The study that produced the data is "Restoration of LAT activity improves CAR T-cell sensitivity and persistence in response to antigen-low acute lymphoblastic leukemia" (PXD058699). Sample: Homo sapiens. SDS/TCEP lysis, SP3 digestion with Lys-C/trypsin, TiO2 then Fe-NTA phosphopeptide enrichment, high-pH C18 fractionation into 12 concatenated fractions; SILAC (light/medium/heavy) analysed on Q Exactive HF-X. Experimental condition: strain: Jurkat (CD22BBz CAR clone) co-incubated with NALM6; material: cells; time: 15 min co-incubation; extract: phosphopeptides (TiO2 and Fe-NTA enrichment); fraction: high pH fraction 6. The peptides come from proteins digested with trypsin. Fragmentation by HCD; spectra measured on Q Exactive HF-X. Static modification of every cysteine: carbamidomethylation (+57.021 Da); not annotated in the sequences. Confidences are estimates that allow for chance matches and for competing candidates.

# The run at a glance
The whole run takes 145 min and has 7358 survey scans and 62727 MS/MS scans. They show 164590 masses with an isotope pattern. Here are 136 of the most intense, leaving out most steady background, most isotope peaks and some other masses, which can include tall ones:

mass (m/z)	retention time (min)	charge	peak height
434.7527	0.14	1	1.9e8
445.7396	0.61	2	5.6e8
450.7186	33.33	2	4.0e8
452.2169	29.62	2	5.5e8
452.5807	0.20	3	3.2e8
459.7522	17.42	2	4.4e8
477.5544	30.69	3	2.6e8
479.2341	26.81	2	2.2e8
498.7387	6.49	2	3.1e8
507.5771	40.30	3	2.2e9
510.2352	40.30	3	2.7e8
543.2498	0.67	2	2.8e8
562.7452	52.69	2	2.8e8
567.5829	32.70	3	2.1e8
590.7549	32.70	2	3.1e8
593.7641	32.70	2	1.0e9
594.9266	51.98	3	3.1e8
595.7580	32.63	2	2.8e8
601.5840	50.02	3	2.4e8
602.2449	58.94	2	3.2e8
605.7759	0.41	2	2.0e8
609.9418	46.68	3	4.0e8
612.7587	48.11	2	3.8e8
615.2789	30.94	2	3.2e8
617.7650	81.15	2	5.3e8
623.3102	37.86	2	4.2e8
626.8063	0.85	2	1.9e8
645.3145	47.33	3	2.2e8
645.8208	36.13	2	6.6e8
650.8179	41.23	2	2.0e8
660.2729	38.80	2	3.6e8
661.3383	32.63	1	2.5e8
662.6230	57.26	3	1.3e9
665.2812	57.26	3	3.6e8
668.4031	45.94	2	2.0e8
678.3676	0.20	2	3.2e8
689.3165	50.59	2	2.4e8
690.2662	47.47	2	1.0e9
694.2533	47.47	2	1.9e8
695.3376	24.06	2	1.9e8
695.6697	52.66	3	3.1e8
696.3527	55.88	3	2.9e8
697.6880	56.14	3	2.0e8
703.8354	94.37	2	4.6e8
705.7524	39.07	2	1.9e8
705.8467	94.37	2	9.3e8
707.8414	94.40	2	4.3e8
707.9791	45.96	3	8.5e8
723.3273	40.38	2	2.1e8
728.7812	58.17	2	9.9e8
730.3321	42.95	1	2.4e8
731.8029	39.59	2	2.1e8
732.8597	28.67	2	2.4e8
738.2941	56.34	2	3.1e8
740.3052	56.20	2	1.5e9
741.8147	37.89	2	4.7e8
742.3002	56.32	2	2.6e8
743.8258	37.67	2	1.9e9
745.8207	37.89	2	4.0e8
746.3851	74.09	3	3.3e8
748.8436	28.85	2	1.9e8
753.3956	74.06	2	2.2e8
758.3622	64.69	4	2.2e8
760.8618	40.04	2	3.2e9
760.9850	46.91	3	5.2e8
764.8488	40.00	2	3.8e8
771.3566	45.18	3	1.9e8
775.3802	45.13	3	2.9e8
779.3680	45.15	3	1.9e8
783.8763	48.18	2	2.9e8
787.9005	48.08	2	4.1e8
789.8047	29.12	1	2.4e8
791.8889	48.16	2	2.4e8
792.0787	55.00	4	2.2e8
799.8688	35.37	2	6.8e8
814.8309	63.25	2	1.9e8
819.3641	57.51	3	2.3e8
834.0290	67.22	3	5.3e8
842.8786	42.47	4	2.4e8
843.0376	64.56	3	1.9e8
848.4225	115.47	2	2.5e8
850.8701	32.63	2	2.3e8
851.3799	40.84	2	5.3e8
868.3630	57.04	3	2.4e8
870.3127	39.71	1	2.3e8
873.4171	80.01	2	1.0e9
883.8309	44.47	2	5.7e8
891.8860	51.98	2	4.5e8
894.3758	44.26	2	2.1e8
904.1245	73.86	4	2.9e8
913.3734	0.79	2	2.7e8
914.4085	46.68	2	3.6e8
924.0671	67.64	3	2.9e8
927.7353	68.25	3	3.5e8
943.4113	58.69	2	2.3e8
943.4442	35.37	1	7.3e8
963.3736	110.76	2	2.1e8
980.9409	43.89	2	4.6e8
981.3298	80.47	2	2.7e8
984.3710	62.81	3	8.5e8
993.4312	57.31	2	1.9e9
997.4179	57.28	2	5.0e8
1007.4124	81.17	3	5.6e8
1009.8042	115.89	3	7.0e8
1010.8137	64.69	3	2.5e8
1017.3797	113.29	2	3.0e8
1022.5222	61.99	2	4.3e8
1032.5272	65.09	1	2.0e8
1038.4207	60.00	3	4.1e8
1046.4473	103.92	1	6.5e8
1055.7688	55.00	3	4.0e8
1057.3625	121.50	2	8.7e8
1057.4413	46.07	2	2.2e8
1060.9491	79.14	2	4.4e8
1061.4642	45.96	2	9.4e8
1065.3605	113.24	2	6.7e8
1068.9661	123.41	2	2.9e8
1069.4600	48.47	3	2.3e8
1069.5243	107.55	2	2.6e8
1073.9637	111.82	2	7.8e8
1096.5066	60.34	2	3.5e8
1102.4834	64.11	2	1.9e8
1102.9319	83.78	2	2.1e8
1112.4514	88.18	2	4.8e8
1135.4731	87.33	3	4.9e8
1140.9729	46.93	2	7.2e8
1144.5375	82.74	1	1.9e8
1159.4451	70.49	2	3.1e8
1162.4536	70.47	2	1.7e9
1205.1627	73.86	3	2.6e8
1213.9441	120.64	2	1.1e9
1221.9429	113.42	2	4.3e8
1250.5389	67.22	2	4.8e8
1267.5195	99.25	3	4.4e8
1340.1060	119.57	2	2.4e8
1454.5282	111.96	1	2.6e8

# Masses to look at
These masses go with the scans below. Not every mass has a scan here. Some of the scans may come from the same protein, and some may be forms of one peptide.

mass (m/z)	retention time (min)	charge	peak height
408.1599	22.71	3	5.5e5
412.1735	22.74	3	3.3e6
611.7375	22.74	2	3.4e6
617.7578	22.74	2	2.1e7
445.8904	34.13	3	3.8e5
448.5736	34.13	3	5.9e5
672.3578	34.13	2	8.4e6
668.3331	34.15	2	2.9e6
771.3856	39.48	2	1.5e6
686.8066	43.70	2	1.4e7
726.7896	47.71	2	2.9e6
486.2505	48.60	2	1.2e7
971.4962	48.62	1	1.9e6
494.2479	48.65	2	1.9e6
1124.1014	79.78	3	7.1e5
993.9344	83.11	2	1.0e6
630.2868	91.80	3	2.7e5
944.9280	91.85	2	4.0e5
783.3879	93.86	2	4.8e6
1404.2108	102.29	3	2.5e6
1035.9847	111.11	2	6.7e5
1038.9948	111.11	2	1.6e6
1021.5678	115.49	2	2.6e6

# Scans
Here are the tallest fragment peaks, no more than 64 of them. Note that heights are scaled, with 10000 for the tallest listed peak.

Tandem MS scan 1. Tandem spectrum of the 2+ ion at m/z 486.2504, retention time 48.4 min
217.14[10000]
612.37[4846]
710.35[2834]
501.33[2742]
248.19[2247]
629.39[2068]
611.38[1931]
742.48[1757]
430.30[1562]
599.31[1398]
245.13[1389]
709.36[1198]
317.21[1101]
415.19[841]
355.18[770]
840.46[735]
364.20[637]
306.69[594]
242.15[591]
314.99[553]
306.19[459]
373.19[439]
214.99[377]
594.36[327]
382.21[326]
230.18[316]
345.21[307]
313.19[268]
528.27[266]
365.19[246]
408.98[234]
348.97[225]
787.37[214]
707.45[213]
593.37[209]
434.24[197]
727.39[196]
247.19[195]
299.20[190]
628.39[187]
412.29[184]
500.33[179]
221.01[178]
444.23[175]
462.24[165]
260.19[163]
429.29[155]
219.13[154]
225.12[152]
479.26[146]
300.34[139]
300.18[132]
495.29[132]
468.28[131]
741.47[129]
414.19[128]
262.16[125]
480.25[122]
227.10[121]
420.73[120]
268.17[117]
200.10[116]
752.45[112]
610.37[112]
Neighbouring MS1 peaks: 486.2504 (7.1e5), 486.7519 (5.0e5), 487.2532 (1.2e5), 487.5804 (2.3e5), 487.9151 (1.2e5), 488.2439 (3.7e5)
Call: MLQAIS(+79.97)PK(+4.03) - good, 95% or MLQALS(+79.97)PK(+4.03) - speculative, 5%
Source protein: Choline-phosphate cytidylyltransferase A (PCYT1A, P49585) (or a close relative)
What each peak is for the first candidate: 200.10 internal-QA, 217.14 a2, 230.18 y2-H2O, 242.15 internal-LQ, 245.13 b2, 248.19 y2, 313.19 internal-LQA, 317.21 y3-H3PO4, 355.18 b3-H2O, 373.19 b3, 415.19 y3, 420.73 y7++, 430.30 y4-H3PO4, 444.23 b4, 501.33 y5-H3PO4, 528.27 y4, 599.31 y5, 629.39 y6-H3PO4, 709.36 y6-H2O, 710.35 y6-NH3, 742.48 y7-H3PO4, 840.46 y7

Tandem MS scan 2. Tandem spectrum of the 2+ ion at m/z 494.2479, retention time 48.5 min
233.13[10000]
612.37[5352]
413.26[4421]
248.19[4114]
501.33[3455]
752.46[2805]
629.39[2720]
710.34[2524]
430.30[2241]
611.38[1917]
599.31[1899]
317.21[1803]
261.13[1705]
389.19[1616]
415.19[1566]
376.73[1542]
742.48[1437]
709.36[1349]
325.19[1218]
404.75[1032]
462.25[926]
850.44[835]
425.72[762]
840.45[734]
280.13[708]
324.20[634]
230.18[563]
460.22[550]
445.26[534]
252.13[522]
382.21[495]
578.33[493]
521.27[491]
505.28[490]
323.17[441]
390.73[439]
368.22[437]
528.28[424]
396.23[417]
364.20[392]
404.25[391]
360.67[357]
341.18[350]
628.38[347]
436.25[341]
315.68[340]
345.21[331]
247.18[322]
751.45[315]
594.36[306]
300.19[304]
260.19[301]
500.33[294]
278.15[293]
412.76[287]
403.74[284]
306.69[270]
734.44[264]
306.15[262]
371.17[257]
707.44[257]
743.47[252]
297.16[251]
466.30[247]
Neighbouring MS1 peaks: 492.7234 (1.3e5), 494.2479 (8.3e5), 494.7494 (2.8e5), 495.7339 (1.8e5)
Compared with scan 1, the neutral mass is about 16.00 Da heavier. Recurring here: that scan's y2, y3, y4, y5 and y7. Moved by the same mass: scan 1's b2 to 261.13, b3 to 389.19, b4 to 460.22.
Call: M(+15.99)LQAIS(+79.97)PK(+4.03) - good, 95% or M(+15.99)LQALS(+79.97)PK(+4.03) - speculative, 5%
Source protein: Choline-phosphate cytidylyltransferase A (PCYT1A, P49585) (or a close relative)
What each peak is for the first candidate: 230.18 y2-H2O, 233.13 a2, 248.19 y2, 261.13 b2, 317.21 y3-H3PO4, 325.19 b3-CH4SO, 371.17 b3-H2O, 389.19 b3, 415.19 y3, 430.30 y4-H3PO4, 445.26 precursor-H3PO4++, 460.22 b4, 462.25 precursor-CH4SO++, 501.33 y5-H3PO4, 528.28 y4, 599.31 y5, 629.39 y6-H3PO4, 709.36 y6-H2O, 710.34 y6-NH3, 742.48 y7-H3PO4, 840.45 y7

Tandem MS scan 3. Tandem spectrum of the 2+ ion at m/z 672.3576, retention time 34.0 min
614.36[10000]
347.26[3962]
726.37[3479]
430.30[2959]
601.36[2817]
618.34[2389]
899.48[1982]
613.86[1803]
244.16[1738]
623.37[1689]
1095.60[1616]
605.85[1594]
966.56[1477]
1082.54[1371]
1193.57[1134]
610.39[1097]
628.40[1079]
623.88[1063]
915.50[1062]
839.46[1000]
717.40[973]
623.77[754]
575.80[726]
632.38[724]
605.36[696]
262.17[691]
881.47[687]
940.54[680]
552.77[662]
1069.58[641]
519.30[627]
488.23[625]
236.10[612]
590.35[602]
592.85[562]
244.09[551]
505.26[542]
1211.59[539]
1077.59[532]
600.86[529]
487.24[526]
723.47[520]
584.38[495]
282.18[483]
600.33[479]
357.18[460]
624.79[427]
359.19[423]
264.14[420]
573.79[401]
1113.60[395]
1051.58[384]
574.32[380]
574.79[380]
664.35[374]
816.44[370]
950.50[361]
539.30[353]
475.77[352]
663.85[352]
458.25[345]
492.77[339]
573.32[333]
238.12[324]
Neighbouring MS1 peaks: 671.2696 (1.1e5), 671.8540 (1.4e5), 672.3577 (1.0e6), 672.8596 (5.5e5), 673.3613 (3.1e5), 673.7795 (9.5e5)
Call: K(+4.03)ENELPTT(+79.97)PVK(+4.03) - firm, 99%
Source protein: Deformed epidermal autoregulatory factor 1 homolog (DEAF1, O75398)
What each peak is: 244.09 internal-EN, 244.16 b2-H2O, 262.17 b2, 347.26 y3, 357.18 internal-NEL, 430.30 y4-H3PO4, 487.24 b4-H2O, 488.23 b4-NH3, 505.26 b4, 590.35 a5, 600.33 b5-H2O, 618.34 b5, 623.37 precursor-H3PO4++, 628.40 y6-H3PO4, 663.85 precursor-NH3++, 664.35 precursor-NH3++ isotope, 726.37 y6, 816.44 b7, 839.46 y7, 899.48 b8-H3PO4, 1082.54 y9, 1095.60 b10-H3PO4, 1113.60 y10-H3PO4, 1193.57 b10, 1211.59 y10

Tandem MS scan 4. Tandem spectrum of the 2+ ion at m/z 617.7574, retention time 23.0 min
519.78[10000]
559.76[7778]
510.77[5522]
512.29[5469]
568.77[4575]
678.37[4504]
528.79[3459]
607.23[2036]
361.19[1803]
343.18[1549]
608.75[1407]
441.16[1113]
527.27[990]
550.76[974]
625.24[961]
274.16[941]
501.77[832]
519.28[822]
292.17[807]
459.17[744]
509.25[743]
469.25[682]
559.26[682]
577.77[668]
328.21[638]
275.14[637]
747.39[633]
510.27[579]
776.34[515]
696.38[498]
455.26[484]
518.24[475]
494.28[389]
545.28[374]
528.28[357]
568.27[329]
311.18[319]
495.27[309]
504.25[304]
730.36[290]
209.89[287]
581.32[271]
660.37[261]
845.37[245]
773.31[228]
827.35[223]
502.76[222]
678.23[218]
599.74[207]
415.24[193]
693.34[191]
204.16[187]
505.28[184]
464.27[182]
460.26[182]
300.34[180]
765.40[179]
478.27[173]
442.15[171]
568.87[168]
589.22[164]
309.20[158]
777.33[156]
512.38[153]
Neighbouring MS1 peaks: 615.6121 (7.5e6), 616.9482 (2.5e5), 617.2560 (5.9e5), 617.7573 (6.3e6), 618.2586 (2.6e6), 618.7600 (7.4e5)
Call: ER(+6.02)S(+79.97)PS(+79.97)PSFR(+6.02) - firm, 99%
Source protein: Choline-phosphate cytidylyltransferase A (PCYT1A, P49585)
What each peak is: 274.16 b2-H2O, 275.14 b2-NH3, 292.17 b2, 311.18 y2-NH3, 328.21 y2, 361.19 b3-H3PO4, 415.24 y3, 441.16 b3-H2O, 459.17 b3, 494.28 y4-H2O, 495.27 y4-NH3, 504.25 y8-H3PO4++, 512.29 y4, 568.77 precursor-H3PO4++, 581.32 y5-H3PO4, 608.75 precursor-H2O++, 625.24 b5-H3PO4, 678.37 y6-H3PO4, 776.34 y6, 845.37 y7-H3PO4

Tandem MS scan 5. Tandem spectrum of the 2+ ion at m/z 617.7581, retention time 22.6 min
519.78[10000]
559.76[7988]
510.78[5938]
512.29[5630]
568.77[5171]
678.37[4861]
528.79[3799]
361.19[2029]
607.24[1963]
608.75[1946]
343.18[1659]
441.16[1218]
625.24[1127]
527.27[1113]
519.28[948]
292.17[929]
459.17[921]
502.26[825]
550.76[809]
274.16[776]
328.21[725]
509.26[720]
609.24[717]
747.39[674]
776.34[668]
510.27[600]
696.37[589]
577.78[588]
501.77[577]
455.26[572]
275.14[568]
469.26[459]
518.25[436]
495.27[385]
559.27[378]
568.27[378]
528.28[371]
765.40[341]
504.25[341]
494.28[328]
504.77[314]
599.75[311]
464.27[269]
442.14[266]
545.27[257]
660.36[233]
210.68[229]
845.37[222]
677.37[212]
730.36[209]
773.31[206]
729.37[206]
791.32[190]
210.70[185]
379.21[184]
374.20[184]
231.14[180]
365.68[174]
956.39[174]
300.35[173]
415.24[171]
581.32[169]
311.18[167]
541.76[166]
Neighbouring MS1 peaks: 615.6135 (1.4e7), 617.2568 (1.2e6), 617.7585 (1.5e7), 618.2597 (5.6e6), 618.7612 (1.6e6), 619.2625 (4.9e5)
The same precursor as scan 4 and at about the same time. Shared peaks include scan 4's b2, b3, y2, y4 and y6.
Call: ER(+6.02)S(+79.97)PS(+79.97)PSFR(+6.02) - firm, 99%
Source protein: Choline-phosphate cytidylyltransferase A (PCYT1A, P49585)
What each peak is: 274.16 b2-H2O, 275.14 b2-NH3, 292.17 b2, 311.18 y2-NH3, 328.21 y2, 361.19 b3-H3PO4, 441.16 b3-H2O, 442.14 b3-NH3, 459.17 b3, 494.28 y4-H2O, 495.27 y4-NH3, 504.25 y8-H3PO4++, 512.29 y4, 568.77 precursor-H3PO4++, 581.32 y5-H3PO4, 608.75 precursor-H2O++, 609.24 precursor-NH3++, 625.24 b5-H3PO4, 678.37 y6-H3PO4, 776.34 y6, 845.37 y7-H3PO4, 956.39 b8-H3PO4

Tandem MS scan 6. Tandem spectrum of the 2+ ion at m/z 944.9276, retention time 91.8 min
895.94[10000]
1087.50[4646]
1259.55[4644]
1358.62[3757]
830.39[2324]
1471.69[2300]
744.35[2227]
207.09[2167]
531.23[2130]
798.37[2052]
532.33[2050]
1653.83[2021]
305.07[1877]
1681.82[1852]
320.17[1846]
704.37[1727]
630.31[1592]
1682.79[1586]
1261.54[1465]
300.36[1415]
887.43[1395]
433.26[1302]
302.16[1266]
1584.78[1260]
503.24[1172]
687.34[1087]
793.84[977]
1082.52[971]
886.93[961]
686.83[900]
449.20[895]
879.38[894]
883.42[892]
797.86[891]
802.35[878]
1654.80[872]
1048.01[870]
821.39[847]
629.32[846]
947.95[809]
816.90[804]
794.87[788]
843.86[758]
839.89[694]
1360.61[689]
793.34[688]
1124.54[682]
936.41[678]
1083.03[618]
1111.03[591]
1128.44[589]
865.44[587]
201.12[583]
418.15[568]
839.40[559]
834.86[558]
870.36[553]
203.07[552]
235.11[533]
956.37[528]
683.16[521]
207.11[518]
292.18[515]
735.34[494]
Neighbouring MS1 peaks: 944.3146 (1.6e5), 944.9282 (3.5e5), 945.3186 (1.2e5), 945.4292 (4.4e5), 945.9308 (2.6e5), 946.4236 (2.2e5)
Call: HS(+79.97)LLVGDFR(+6.02)EDDDTAL - firm, 99%
Source protein: Copper-transporting ATPase 1 (ATP7A, Q04656)
What each peak is: 207.09 b2-H3PO4, 305.07 b2, 320.17 b3-H3PO4, 418.15 b3, 433.26 b4-H3PO4, 503.24 a4, 531.23 b4, 532.33 b5-H3PO4, 629.32 b11-H3PO4++, 630.31 b5, 686.83 b12-H3PO4++, 704.37 b7-H3PO4, 744.35 b13-H3PO4++, 793.34 b13++, 793.84 b13++ isotope, 794.87 b14-H3PO4++, 802.35 b7, 830.39 b15-H3PO4++, 834.86 b14-H2O++, 843.86 b14++, 870.36 b15-H2O++, 879.38 b15++, 895.94 precursor-H3PO4++, 936.41 precursor-NH3++, 1087.50 y9, 1259.55 y11, 1358.62 y12, 1471.69 y13, 1584.78 y14, 1653.83 y15-H3PO4

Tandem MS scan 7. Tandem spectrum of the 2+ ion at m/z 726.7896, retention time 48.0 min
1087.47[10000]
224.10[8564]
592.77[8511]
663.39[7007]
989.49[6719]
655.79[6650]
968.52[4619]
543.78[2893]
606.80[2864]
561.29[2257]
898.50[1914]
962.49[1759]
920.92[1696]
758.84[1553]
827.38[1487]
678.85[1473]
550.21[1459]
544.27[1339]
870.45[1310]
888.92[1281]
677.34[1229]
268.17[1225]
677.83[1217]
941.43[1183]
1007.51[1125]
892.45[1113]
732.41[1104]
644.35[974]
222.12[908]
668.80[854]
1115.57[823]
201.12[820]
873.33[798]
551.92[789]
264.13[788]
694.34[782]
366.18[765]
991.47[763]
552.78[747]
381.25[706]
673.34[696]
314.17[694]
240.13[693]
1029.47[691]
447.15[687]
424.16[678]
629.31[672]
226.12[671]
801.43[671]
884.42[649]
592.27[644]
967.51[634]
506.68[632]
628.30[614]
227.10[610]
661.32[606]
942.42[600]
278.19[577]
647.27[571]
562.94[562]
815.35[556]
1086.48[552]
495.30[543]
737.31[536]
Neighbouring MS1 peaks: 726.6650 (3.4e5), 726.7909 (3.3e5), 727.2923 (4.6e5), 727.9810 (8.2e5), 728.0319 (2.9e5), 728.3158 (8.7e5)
Call: TS(+79.97)PPCS(+79.97)PANLSR(+6.02) - good, 90% or T(+79.97)SPPCS(+79.97)PANLSR(+6.02) - speculative, 10%
Source protein: Choline-phosphate cytidylyltransferase A (PCYT1A, P49585)
What each peak is for the first candidate: 268.17 y2, 381.25 y3, 543.78 y10-H3PO4++, 592.77 y10++, 663.39 y6, 732.41 y7-H3PO4, 892.45 y8-H3PO4, 989.49 y9-H3PO4, 1087.47 y9

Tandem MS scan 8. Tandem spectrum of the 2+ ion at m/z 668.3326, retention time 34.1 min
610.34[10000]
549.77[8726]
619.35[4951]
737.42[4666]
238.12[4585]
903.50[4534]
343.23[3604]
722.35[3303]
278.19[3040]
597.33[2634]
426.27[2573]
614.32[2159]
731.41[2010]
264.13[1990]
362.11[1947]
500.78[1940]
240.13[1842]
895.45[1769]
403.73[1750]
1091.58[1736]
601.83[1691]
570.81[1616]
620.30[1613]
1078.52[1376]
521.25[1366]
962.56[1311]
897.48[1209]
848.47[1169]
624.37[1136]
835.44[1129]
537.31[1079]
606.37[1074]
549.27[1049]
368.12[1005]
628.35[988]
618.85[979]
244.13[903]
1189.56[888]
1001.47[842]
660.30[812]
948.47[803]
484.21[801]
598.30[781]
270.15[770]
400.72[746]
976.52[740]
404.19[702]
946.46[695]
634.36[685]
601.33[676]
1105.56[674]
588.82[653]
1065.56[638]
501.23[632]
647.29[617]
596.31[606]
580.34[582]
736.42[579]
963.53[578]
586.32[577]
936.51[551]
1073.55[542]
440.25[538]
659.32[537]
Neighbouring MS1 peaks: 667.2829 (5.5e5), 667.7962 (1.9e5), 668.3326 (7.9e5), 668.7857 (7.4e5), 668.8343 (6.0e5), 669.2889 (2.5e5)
Call: KENELPTT(+79.97)PVK - good, 90% or KENELPT(+79.97)TPVK - speculative, 5%
Source protein: Deformed epidermal autoregulatory factor 1 homolog (DEAF1, O75398)
What each peak is for the first candidate: 240.13 b2-H2O, 343.23 y3, 426.27 y4-H3PO4, 484.21 b4-NH3, 501.23 b4, 586.32 a5, 596.31 b5-H2O, 614.32 b5, 619.35 precursor-H3PO4++, 624.37 y6-H3PO4, 722.35 y6, 835.44 y7, 895.45 b8-H3PO4, 946.46 y8-H2O, 1078.52 y9, 1091.58 b10-H3PO4, 1189.56 b10

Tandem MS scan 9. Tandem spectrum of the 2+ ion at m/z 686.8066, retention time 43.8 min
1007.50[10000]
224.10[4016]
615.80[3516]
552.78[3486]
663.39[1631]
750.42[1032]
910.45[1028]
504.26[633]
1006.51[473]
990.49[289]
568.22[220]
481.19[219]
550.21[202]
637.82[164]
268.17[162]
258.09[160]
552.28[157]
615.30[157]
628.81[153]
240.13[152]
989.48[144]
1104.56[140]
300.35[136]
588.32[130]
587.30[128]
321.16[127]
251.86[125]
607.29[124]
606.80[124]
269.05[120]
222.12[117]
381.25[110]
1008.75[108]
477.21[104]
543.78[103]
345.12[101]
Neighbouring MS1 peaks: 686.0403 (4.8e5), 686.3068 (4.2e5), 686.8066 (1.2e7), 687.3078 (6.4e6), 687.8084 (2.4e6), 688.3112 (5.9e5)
Against scan 7, this peptide measures about 79.97 Da lighter. Recurring here: scan 7's y2, y3 and y6. Shifted by that mass, divided by the ion's charge: that scan's y9 to 1007.50, y10++ to 552.78.
Call: TS(+79.97)PPCSPANLSR(+6.02) - good, 95%
Source protein: Choline-phosphate cytidylyltransferase A (PCYT1A, P49585)
What each peak is: 258.09 internal-PC, 268.17 y2, 269.05 b2, 345.12 internal-PCS, 381.25 y3, 504.26 y9++, 543.78 y10-H2O++, 552.78 y10++, 587.30 y11-H3PO4++, 637.82 precursor-H3PO4++, 663.39 y6, 750.42 y7, 910.45 y8, 1007.50 y9, 1104.56 y10

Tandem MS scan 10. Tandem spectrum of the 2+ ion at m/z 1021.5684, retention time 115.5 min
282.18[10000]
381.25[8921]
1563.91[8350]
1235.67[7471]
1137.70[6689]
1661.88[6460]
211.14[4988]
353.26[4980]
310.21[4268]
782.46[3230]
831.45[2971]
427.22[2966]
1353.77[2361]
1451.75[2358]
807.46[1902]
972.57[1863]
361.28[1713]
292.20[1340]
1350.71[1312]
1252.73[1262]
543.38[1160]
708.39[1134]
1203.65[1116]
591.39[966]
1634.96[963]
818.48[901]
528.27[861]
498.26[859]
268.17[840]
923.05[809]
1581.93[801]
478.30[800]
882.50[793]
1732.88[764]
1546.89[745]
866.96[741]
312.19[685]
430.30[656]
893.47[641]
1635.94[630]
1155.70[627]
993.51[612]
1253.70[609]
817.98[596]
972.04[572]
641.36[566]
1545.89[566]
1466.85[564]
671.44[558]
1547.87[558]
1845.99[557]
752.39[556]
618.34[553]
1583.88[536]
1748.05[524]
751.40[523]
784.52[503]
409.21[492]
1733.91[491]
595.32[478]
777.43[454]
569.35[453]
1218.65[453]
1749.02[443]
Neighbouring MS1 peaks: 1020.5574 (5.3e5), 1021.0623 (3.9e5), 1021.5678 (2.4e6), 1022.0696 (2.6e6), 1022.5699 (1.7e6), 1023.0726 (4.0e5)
Call: VPLAPITDPQQLQLS(+79.97)PLK(+4.03) - firm, 99%
Source protein: Ribonucleoside-diphosphate reductase subunit M2 (RRM2, P31350)
What each peak is: 211.14 internal-PL, 282.18 internal-PLA, 292.20 b3-H2O, 310.21 b3, 312.19 internal-PIT, 353.26 a4, 361.28 y3, 381.25 b4, 427.22 internal-PITD, 430.30 y4-H3PO4, 478.30 b5, 528.27 y4, 543.38 y5-H3PO4, 569.35 y10-H3PO4++, 591.39 b6, 595.32 internal-PQQLQ, 618.34 y10++, 641.36 y5, 671.44 y6-H3PO4, 751.40 y6-H2O, 752.39 y6-NH3, 782.46 y14-H3PO4++, 784.52 y7-H3PO4, 807.46 b8, 817.98 y15-H3PO4++, 818.48 y15-H3PO4++ isotope, 831.45 y14++, 866.96 y15++, 882.50 y7, 923.05 y17-H3PO4++, 972.04 y17++, 972.57 precursor-H3PO4++, 1137.70 y10-H3PO4, 1218.65 y10-NH3, 1235.67 y10, 1252.73 y11-H3PO4, 1350.71 y11, 1353.77 y12-H3PO4, 1451.75 y12, 1466.85 y13-H3PO4, 1563.91 y14-H3PO4, 1583.88 b15-H3PO4, 1634.96 y15-H3PO4, 1661.88 y14, 1845.99 y16

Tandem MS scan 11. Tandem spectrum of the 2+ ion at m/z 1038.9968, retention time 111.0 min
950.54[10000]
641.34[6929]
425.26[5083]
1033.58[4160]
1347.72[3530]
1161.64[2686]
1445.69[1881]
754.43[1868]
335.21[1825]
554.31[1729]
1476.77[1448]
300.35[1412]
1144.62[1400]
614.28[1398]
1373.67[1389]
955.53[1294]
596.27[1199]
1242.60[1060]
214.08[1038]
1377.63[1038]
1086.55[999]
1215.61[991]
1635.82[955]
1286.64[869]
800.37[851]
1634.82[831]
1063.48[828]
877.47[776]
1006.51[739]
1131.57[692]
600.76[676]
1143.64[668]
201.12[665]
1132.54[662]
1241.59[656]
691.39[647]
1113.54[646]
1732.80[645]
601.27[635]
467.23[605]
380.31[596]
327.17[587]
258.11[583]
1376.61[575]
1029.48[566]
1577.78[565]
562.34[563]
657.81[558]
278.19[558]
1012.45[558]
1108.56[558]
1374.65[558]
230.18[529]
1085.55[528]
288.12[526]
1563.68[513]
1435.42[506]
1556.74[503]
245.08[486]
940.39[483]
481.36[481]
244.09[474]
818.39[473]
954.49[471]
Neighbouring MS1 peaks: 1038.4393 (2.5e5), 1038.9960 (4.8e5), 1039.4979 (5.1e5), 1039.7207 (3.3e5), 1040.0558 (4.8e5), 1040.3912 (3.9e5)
Call: GSSLGTEWQT(+79.97)PVISEPFR(+6.02) - firm, 99%
Source protein: Centrosomal protein of 85 kDa (CEP85, Q6P2H3)
What each peak is: 201.12 internal-SL, 214.08 b3-H2O, 288.12 internal-GTE, 327.17 b4-H2O, 425.26 y3, 554.31 y4, 614.28 b7-H2O, 641.34 y5, 754.43 y6, 950.54 y8, 1029.48 b10-H3PO4, 1033.58 y9-H3PO4, 1113.54 y9-H2O, 1131.57 y9, 1161.64 y10-H3PO4, 1241.59 y10-H2O, 1242.60 y10-NH3, 1347.72 y11-H3PO4, 1445.69 y11, 1476.77 y12-H3PO4, 1556.74 y12-H2O, 1634.82 y14-H3PO4, 1635.82 y14-H3PO4 isotope, 1732.80 y14

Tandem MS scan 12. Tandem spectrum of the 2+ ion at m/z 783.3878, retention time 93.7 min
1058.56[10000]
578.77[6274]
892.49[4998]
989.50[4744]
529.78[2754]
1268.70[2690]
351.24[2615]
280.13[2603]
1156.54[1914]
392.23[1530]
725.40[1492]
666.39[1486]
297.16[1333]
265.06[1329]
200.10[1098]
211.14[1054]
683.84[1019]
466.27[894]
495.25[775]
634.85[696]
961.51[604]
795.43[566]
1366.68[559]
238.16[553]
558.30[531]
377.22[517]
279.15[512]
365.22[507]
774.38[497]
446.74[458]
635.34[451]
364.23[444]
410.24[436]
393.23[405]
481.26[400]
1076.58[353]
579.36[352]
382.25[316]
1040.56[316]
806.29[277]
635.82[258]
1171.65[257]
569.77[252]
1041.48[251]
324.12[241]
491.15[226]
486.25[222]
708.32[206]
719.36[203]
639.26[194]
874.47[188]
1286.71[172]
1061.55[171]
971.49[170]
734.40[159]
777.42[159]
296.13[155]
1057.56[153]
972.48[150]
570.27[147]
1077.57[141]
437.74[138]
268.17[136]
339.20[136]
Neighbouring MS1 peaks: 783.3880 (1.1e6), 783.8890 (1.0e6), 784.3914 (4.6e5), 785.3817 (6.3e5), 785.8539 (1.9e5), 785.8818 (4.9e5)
Call: QAPLPS(+79.97)PESLDLGR(+6.02) - firm, 99%
Source protein: Nuclear factor of activated T-cells, cytoplasmic 3 (NFATC3, Q12968)
What each peak is: 200.10 b2, 211.14 internal-PL, 238.16 y2, 265.06 internal-PS(+79.97), 279.15 b3-H2O, 280.13 b3-NH3, 297.16 b3, 351.24 y3, 382.25 a4, 392.23 b4-H2O, 410.24 b4, 437.74 y8-H2O++, 446.74 y8++, 466.27 y4, 481.26 y9-H3PO4++, 491.15 internal-PS(+79.97)PE, 529.78 y10-H3PO4++, 569.77 y10-H2O++, 578.77 y10++, 579.36 y5, 634.85 y12-H3PO4++, 666.39 y6, 683.84 y12++, 719.36 y13++, 734.40 precursor-H3PO4++, 774.38 precursor-H2O++, 777.42 y7-H2O, 795.43 y7, 874.47 y8-H2O, 892.49 y8, 961.51 y9-H3PO4, 1058.56 y10-H3PO4, 1156.54 y10, 1171.65 y11-H3PO4, 1268.70 y12-H3PO4, 1366.68 y12

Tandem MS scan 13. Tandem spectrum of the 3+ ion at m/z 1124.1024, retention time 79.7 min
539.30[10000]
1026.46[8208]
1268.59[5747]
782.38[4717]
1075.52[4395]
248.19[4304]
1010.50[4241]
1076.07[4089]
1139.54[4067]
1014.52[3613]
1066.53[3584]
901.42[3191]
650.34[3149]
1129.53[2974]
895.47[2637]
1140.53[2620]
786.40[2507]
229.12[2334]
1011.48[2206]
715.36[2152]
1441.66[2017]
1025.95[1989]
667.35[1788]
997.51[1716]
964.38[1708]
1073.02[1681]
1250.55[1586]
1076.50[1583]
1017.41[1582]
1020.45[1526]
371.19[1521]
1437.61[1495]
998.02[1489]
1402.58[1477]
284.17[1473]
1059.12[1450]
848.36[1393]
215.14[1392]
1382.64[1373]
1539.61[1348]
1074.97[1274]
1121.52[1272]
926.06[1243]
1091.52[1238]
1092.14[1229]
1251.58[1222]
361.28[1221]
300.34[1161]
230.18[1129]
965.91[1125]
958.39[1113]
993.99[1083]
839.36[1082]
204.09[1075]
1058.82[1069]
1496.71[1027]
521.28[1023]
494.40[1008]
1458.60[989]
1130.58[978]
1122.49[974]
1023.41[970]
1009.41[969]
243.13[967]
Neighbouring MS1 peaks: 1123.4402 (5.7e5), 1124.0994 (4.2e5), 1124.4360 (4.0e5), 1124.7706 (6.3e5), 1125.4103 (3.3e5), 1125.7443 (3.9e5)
Call: LEQSKEADIDS(+79.97)S(+79.97)DES(+79.97)DIEEDIDQPSAHK - good, 90%
Source protein: Cleavage and polyadenylation specificity factor subunit 2 (CPSF2, Q9P2I0)
What each peak is: 215.14 a2, 229.12 internal-DI, 243.13 b2, 284.17 y2, 371.19 b3, 521.28 y5-H2O, 539.30 y5, 650.34 y6-NH3, 667.35 y6, 715.36 b6, 782.38 y7, 786.40 b7, 895.47 y8, 901.42 b8, 1010.50 y9, 1014.52 b9, 1121.52 y10-H2O, 1129.53 b10, 1139.54 y10, 1268.59 y11, 1496.71 y13

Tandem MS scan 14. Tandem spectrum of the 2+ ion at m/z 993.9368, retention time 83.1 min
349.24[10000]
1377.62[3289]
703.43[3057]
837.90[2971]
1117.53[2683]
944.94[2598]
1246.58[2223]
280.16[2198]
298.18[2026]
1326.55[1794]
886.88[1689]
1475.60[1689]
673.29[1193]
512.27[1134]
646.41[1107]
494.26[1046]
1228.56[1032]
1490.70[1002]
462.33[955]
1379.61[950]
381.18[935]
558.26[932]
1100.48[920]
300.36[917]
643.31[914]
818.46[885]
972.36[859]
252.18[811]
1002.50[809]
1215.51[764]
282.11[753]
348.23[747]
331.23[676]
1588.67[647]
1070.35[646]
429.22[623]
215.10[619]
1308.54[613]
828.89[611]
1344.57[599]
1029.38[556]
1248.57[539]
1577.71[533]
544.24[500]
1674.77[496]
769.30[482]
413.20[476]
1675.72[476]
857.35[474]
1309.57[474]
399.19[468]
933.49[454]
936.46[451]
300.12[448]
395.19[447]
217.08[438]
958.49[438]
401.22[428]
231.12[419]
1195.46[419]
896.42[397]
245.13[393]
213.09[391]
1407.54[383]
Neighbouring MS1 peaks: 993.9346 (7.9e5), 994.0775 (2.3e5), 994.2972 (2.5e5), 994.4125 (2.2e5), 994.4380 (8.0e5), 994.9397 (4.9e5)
Call: VDPSLMEDS(+79.97)DDGPSLPTK(+4.03) - firm, 99%
Source protein: Protein RER1 (RER1, O15258)
What each peak is: 213.09 internal-DP, 215.10 b2, 245.13 internal-LM, 252.18 y2, 280.16 internal-PSL-H2O, 282.11 internal-DPS-H2O, 298.18 internal-PSL, 300.12 internal-DPS, 331.23 y3-H2O, 349.24 y3, 381.18 b4-H2O, 399.19 b4, 413.20 internal-DPSL, 429.22 internal-PSLM, 462.33 y4, 494.26 b5-H2O, 512.27 b5, 558.26 internal-PSLME, 643.31 b6, 646.41 y6, 673.29 internal-PSLMED, 703.43 y7, 818.46 y8, 837.90 y16-H3PO4++, 886.88 y16++, 933.49 y9, 944.94 precursor-H3PO4++, 1002.50 y10-H3PO4, 1100.48 y10, 1117.53 y11-H3PO4, 1215.51 y11, 1246.58 y12-H3PO4, 1326.55 y12-H2O, 1344.57 y12, 1377.62 y13-H3PO4, 1475.60 y13, 1490.70 y14-H3PO4, 1577.71 y15-H3PO4, 1588.67 y14, 1674.77 y16-H3PO4, 1675.72 y15

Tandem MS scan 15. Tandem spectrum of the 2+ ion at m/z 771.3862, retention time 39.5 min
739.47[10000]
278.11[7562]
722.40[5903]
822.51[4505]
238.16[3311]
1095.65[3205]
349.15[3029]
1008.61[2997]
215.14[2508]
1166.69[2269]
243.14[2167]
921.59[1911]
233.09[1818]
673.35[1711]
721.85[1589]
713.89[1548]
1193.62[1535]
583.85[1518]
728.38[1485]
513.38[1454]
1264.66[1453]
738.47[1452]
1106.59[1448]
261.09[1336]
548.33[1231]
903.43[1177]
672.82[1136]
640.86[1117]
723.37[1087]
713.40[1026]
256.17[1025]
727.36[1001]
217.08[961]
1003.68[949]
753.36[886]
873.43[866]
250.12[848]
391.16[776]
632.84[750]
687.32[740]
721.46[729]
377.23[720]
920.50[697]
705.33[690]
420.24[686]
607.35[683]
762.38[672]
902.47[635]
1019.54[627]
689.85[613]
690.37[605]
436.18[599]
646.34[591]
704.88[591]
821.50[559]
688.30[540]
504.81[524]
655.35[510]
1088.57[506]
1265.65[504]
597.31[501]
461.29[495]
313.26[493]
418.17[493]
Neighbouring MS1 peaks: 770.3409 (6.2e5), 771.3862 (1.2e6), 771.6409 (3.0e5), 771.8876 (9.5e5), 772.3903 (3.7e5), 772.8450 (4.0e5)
Call: YNASSVT(+79.97)PESLR(+6.02)K(+4.03) - firm, 99%
Source protein: Copper-transporting ATPase 1 (ATP7A, Q04656)
What each peak is: 217.08 internal-ES, 250.12 a2, 261.09 b2-NH3, 278.11 b2, 313.26 y2, 349.15 b3, 418.17 b4-H2O, 436.18 b4, 461.29 y8-H3PO4++, 504.81 y9-H3PO4++, 513.38 y4, 548.33 y10-H3PO4++, 583.85 y11-H3PO4++, 597.31 y10++, 632.84 y11++, 640.86 y12-H3PO4++, 687.32 b12-H2O++, 689.85 y12++, 721.46 y6-H2O, 722.40 precursor-H3PO4++, 739.47 y6, 762.38 precursor-H2O++, 822.51 y7-H3PO4, 902.47 y7-H2O, 920.50 y7, 921.59 y8-H3PO4, 1008.61 y9-H3PO4, 1019.54 y8, 1088.57 y9-H2O, 1095.65 y10-H3PO4, 1106.59 y9, 1166.69 y11-H3PO4, 1193.62 y10, 1264.66 y11

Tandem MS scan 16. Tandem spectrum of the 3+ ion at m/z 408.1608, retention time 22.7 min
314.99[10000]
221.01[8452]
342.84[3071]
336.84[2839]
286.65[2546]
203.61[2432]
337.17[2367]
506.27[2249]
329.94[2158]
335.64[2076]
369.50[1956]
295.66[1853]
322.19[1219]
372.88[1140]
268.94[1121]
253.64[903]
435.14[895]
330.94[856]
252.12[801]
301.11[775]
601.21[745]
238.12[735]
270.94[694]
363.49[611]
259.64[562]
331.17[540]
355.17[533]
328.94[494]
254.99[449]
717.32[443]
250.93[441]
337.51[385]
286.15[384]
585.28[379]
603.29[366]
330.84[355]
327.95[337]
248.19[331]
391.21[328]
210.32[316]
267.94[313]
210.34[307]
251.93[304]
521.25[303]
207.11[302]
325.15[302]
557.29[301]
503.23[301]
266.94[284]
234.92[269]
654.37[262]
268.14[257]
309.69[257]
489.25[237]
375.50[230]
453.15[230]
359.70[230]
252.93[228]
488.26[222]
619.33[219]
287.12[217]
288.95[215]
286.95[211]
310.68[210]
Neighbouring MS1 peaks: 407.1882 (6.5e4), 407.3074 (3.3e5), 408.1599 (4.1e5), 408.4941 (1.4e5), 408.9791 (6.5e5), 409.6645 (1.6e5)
Call: ERS(+79.97)PS(+79.97)PSFR - good, 90%
Source protein: Choline-phosphate cytidylyltransferase A (PCYT1A, P49585)
What each peak is: 253.64 y4++, 268.14 b2-H2O, 286.15 b2, 322.19 y2, 355.17 b3-H3PO4, 375.50 precursor-H3PO4+++, 391.21 y3-H2O, 435.14 b3-H2O, 453.15 b3, 488.26 y4-H2O, 489.25 y4-NH3, 506.27 y4

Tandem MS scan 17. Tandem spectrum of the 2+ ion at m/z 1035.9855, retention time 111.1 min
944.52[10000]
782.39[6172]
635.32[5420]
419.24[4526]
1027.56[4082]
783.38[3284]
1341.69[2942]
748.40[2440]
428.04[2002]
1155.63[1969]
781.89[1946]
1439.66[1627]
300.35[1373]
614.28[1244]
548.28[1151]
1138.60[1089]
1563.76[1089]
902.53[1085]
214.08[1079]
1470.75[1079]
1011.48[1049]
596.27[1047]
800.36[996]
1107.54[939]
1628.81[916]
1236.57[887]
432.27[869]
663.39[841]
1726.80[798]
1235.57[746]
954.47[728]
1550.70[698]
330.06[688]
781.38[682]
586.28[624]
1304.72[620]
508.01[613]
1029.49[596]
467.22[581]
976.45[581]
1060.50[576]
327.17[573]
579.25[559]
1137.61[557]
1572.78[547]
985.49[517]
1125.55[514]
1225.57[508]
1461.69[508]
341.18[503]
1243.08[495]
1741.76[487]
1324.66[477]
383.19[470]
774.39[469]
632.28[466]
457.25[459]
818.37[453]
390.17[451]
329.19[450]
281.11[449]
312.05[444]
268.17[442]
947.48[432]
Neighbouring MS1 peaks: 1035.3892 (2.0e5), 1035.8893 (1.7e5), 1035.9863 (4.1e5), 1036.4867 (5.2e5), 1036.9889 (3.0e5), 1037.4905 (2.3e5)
Against scan 11, this peptide measures about 6.02 Da lighter. Shifted by that mass: scan 11's y3 to 419.24, y4 to 548.28, y5 to 635.32, y6 to 748.40, y8 to 944.52.
Call: GSSLGTEWQT(+79.97)PVISEPFR - firm, 99%
Source protein: Centrosomal protein of 85 kDa (CEP85, Q6P2H3)
What each peak is: 214.08 b3-H2O, 327.17 b4-H2O, 419.24 y3, 548.28 y4, 614.28 b7-H2O, 632.28 b7, 635.32 y5, 748.40 y6, 800.36 b8-H2O, 818.37 b8, 944.52 y8, 1027.56 y9-H3PO4, 1107.54 y9-H2O, 1125.55 y9, 1155.63 y10-H3PO4, 1236.57 y10-NH3, 1341.69 y11-H3PO4, 1439.66 y11, 1470.75 y12-H3PO4, 1550.70 y12-H2O, 1628.81 y14-H3PO4, 1726.80 y14

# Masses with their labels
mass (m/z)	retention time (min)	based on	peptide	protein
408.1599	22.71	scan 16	ERS(+79.97)PS(+79.97)PSFR	PCYT1A
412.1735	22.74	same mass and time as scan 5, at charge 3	ER(+6.02)S(+79.97)PS(+79.97)PSFR(+6.02)	PCYT1A
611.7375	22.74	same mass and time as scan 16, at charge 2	ERS(+79.97)PS(+79.97)PSFR	PCYT1A
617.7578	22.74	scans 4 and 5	ER(+6.02)S(+79.97)PS(+79.97)PSFR(+6.02)	PCYT1A
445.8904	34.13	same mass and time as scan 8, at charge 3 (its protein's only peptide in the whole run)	KENELPTT(+79.97)PVK (site uncertain)	DEAF1 (rests on one peptide)
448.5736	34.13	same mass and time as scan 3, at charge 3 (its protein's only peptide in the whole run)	K(+4.03)ENELPTT(+79.97)PVK(+4.03)	DEAF1 (rests on one peptide)
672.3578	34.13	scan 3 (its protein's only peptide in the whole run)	K(+4.03)ENELPTT(+79.97)PVK(+4.03)	DEAF1 (rests on one peptide)
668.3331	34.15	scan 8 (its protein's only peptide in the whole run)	KENELPTT(+79.97)PVK (site uncertain)	DEAF1 (rests on one peptide)
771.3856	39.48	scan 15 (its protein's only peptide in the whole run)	YNASSVT(+79.97)PESLR(+6.02)K(+4.03)	ATP7A (rests on one peptide)
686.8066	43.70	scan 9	TS(+79.97)PPCSPANLSR(+6.02)	PCYT1A
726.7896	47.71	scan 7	TS(+79.97)PPCS(+79.97)PANLSR(+6.02) (site uncertain)	PCYT1A
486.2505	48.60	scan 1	MLQAIS(+79.97)PK(+4.03)	PCYT1A (or a close relative)
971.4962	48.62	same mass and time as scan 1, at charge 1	MLQAIS(+79.97)PK(+4.03)	PCYT1A (or a close relative)
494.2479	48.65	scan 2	M(+15.99)LQAIS(+79.97)PK(+4.03)	PCYT1A (or a close relative)
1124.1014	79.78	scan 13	LEQSKEADIDS(+79.97)S(+79.97)DES(+79.97)DIEEDIDQPSAHK	CPSF2
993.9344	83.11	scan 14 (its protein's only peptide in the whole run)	VDPSLMEDS(+79.97)DDGPSLPTK(+4.03)	RER1 (rests on one peptide)
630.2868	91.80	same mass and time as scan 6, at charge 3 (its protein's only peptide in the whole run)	HS(+79.97)LLVGDFR(+6.02)EDDDTAL	ATP7A (rests on one peptide)
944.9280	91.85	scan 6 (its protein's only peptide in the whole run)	HS(+79.97)LLVGDFR(+6.02)EDDDTAL	ATP7A (rests on one peptide)
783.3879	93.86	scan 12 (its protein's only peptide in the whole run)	QAPLPS(+79.97)PESLDLGR(+6.02)	NFATC3 (rests on one peptide)
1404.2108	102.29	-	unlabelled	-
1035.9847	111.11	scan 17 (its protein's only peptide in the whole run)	GSSLGTEWQT(+79.97)PVISEPFR	CEP85 (rests on one peptide)
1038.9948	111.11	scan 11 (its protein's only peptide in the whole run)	GSSLGTEWQT(+79.97)PVISEPFR(+6.02)	CEP85 (rests on one peptide)
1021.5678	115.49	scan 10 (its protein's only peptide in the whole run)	VPLAPITDPQQLQLS(+79.97)PLK(+4.03)	RRM2 (rests on one peptide)

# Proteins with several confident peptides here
- Scans 1, 2, 4, 5, 7, 9 and 16: 3 peptides of Choline-phosphate cytidylyltransferase A (PCYT1A, P49585). These scans cover residues 310-317, 327-335 and 342-353 of its 367 residues. 1 of the peptides could also come from a close relative.
- Scans 6 and 15: 2 peptides of Copper-transporting ATPase 1 (ATP7A, Q04656). These scans cover residues 321-333 and 1485-1500 of its 1500 residues.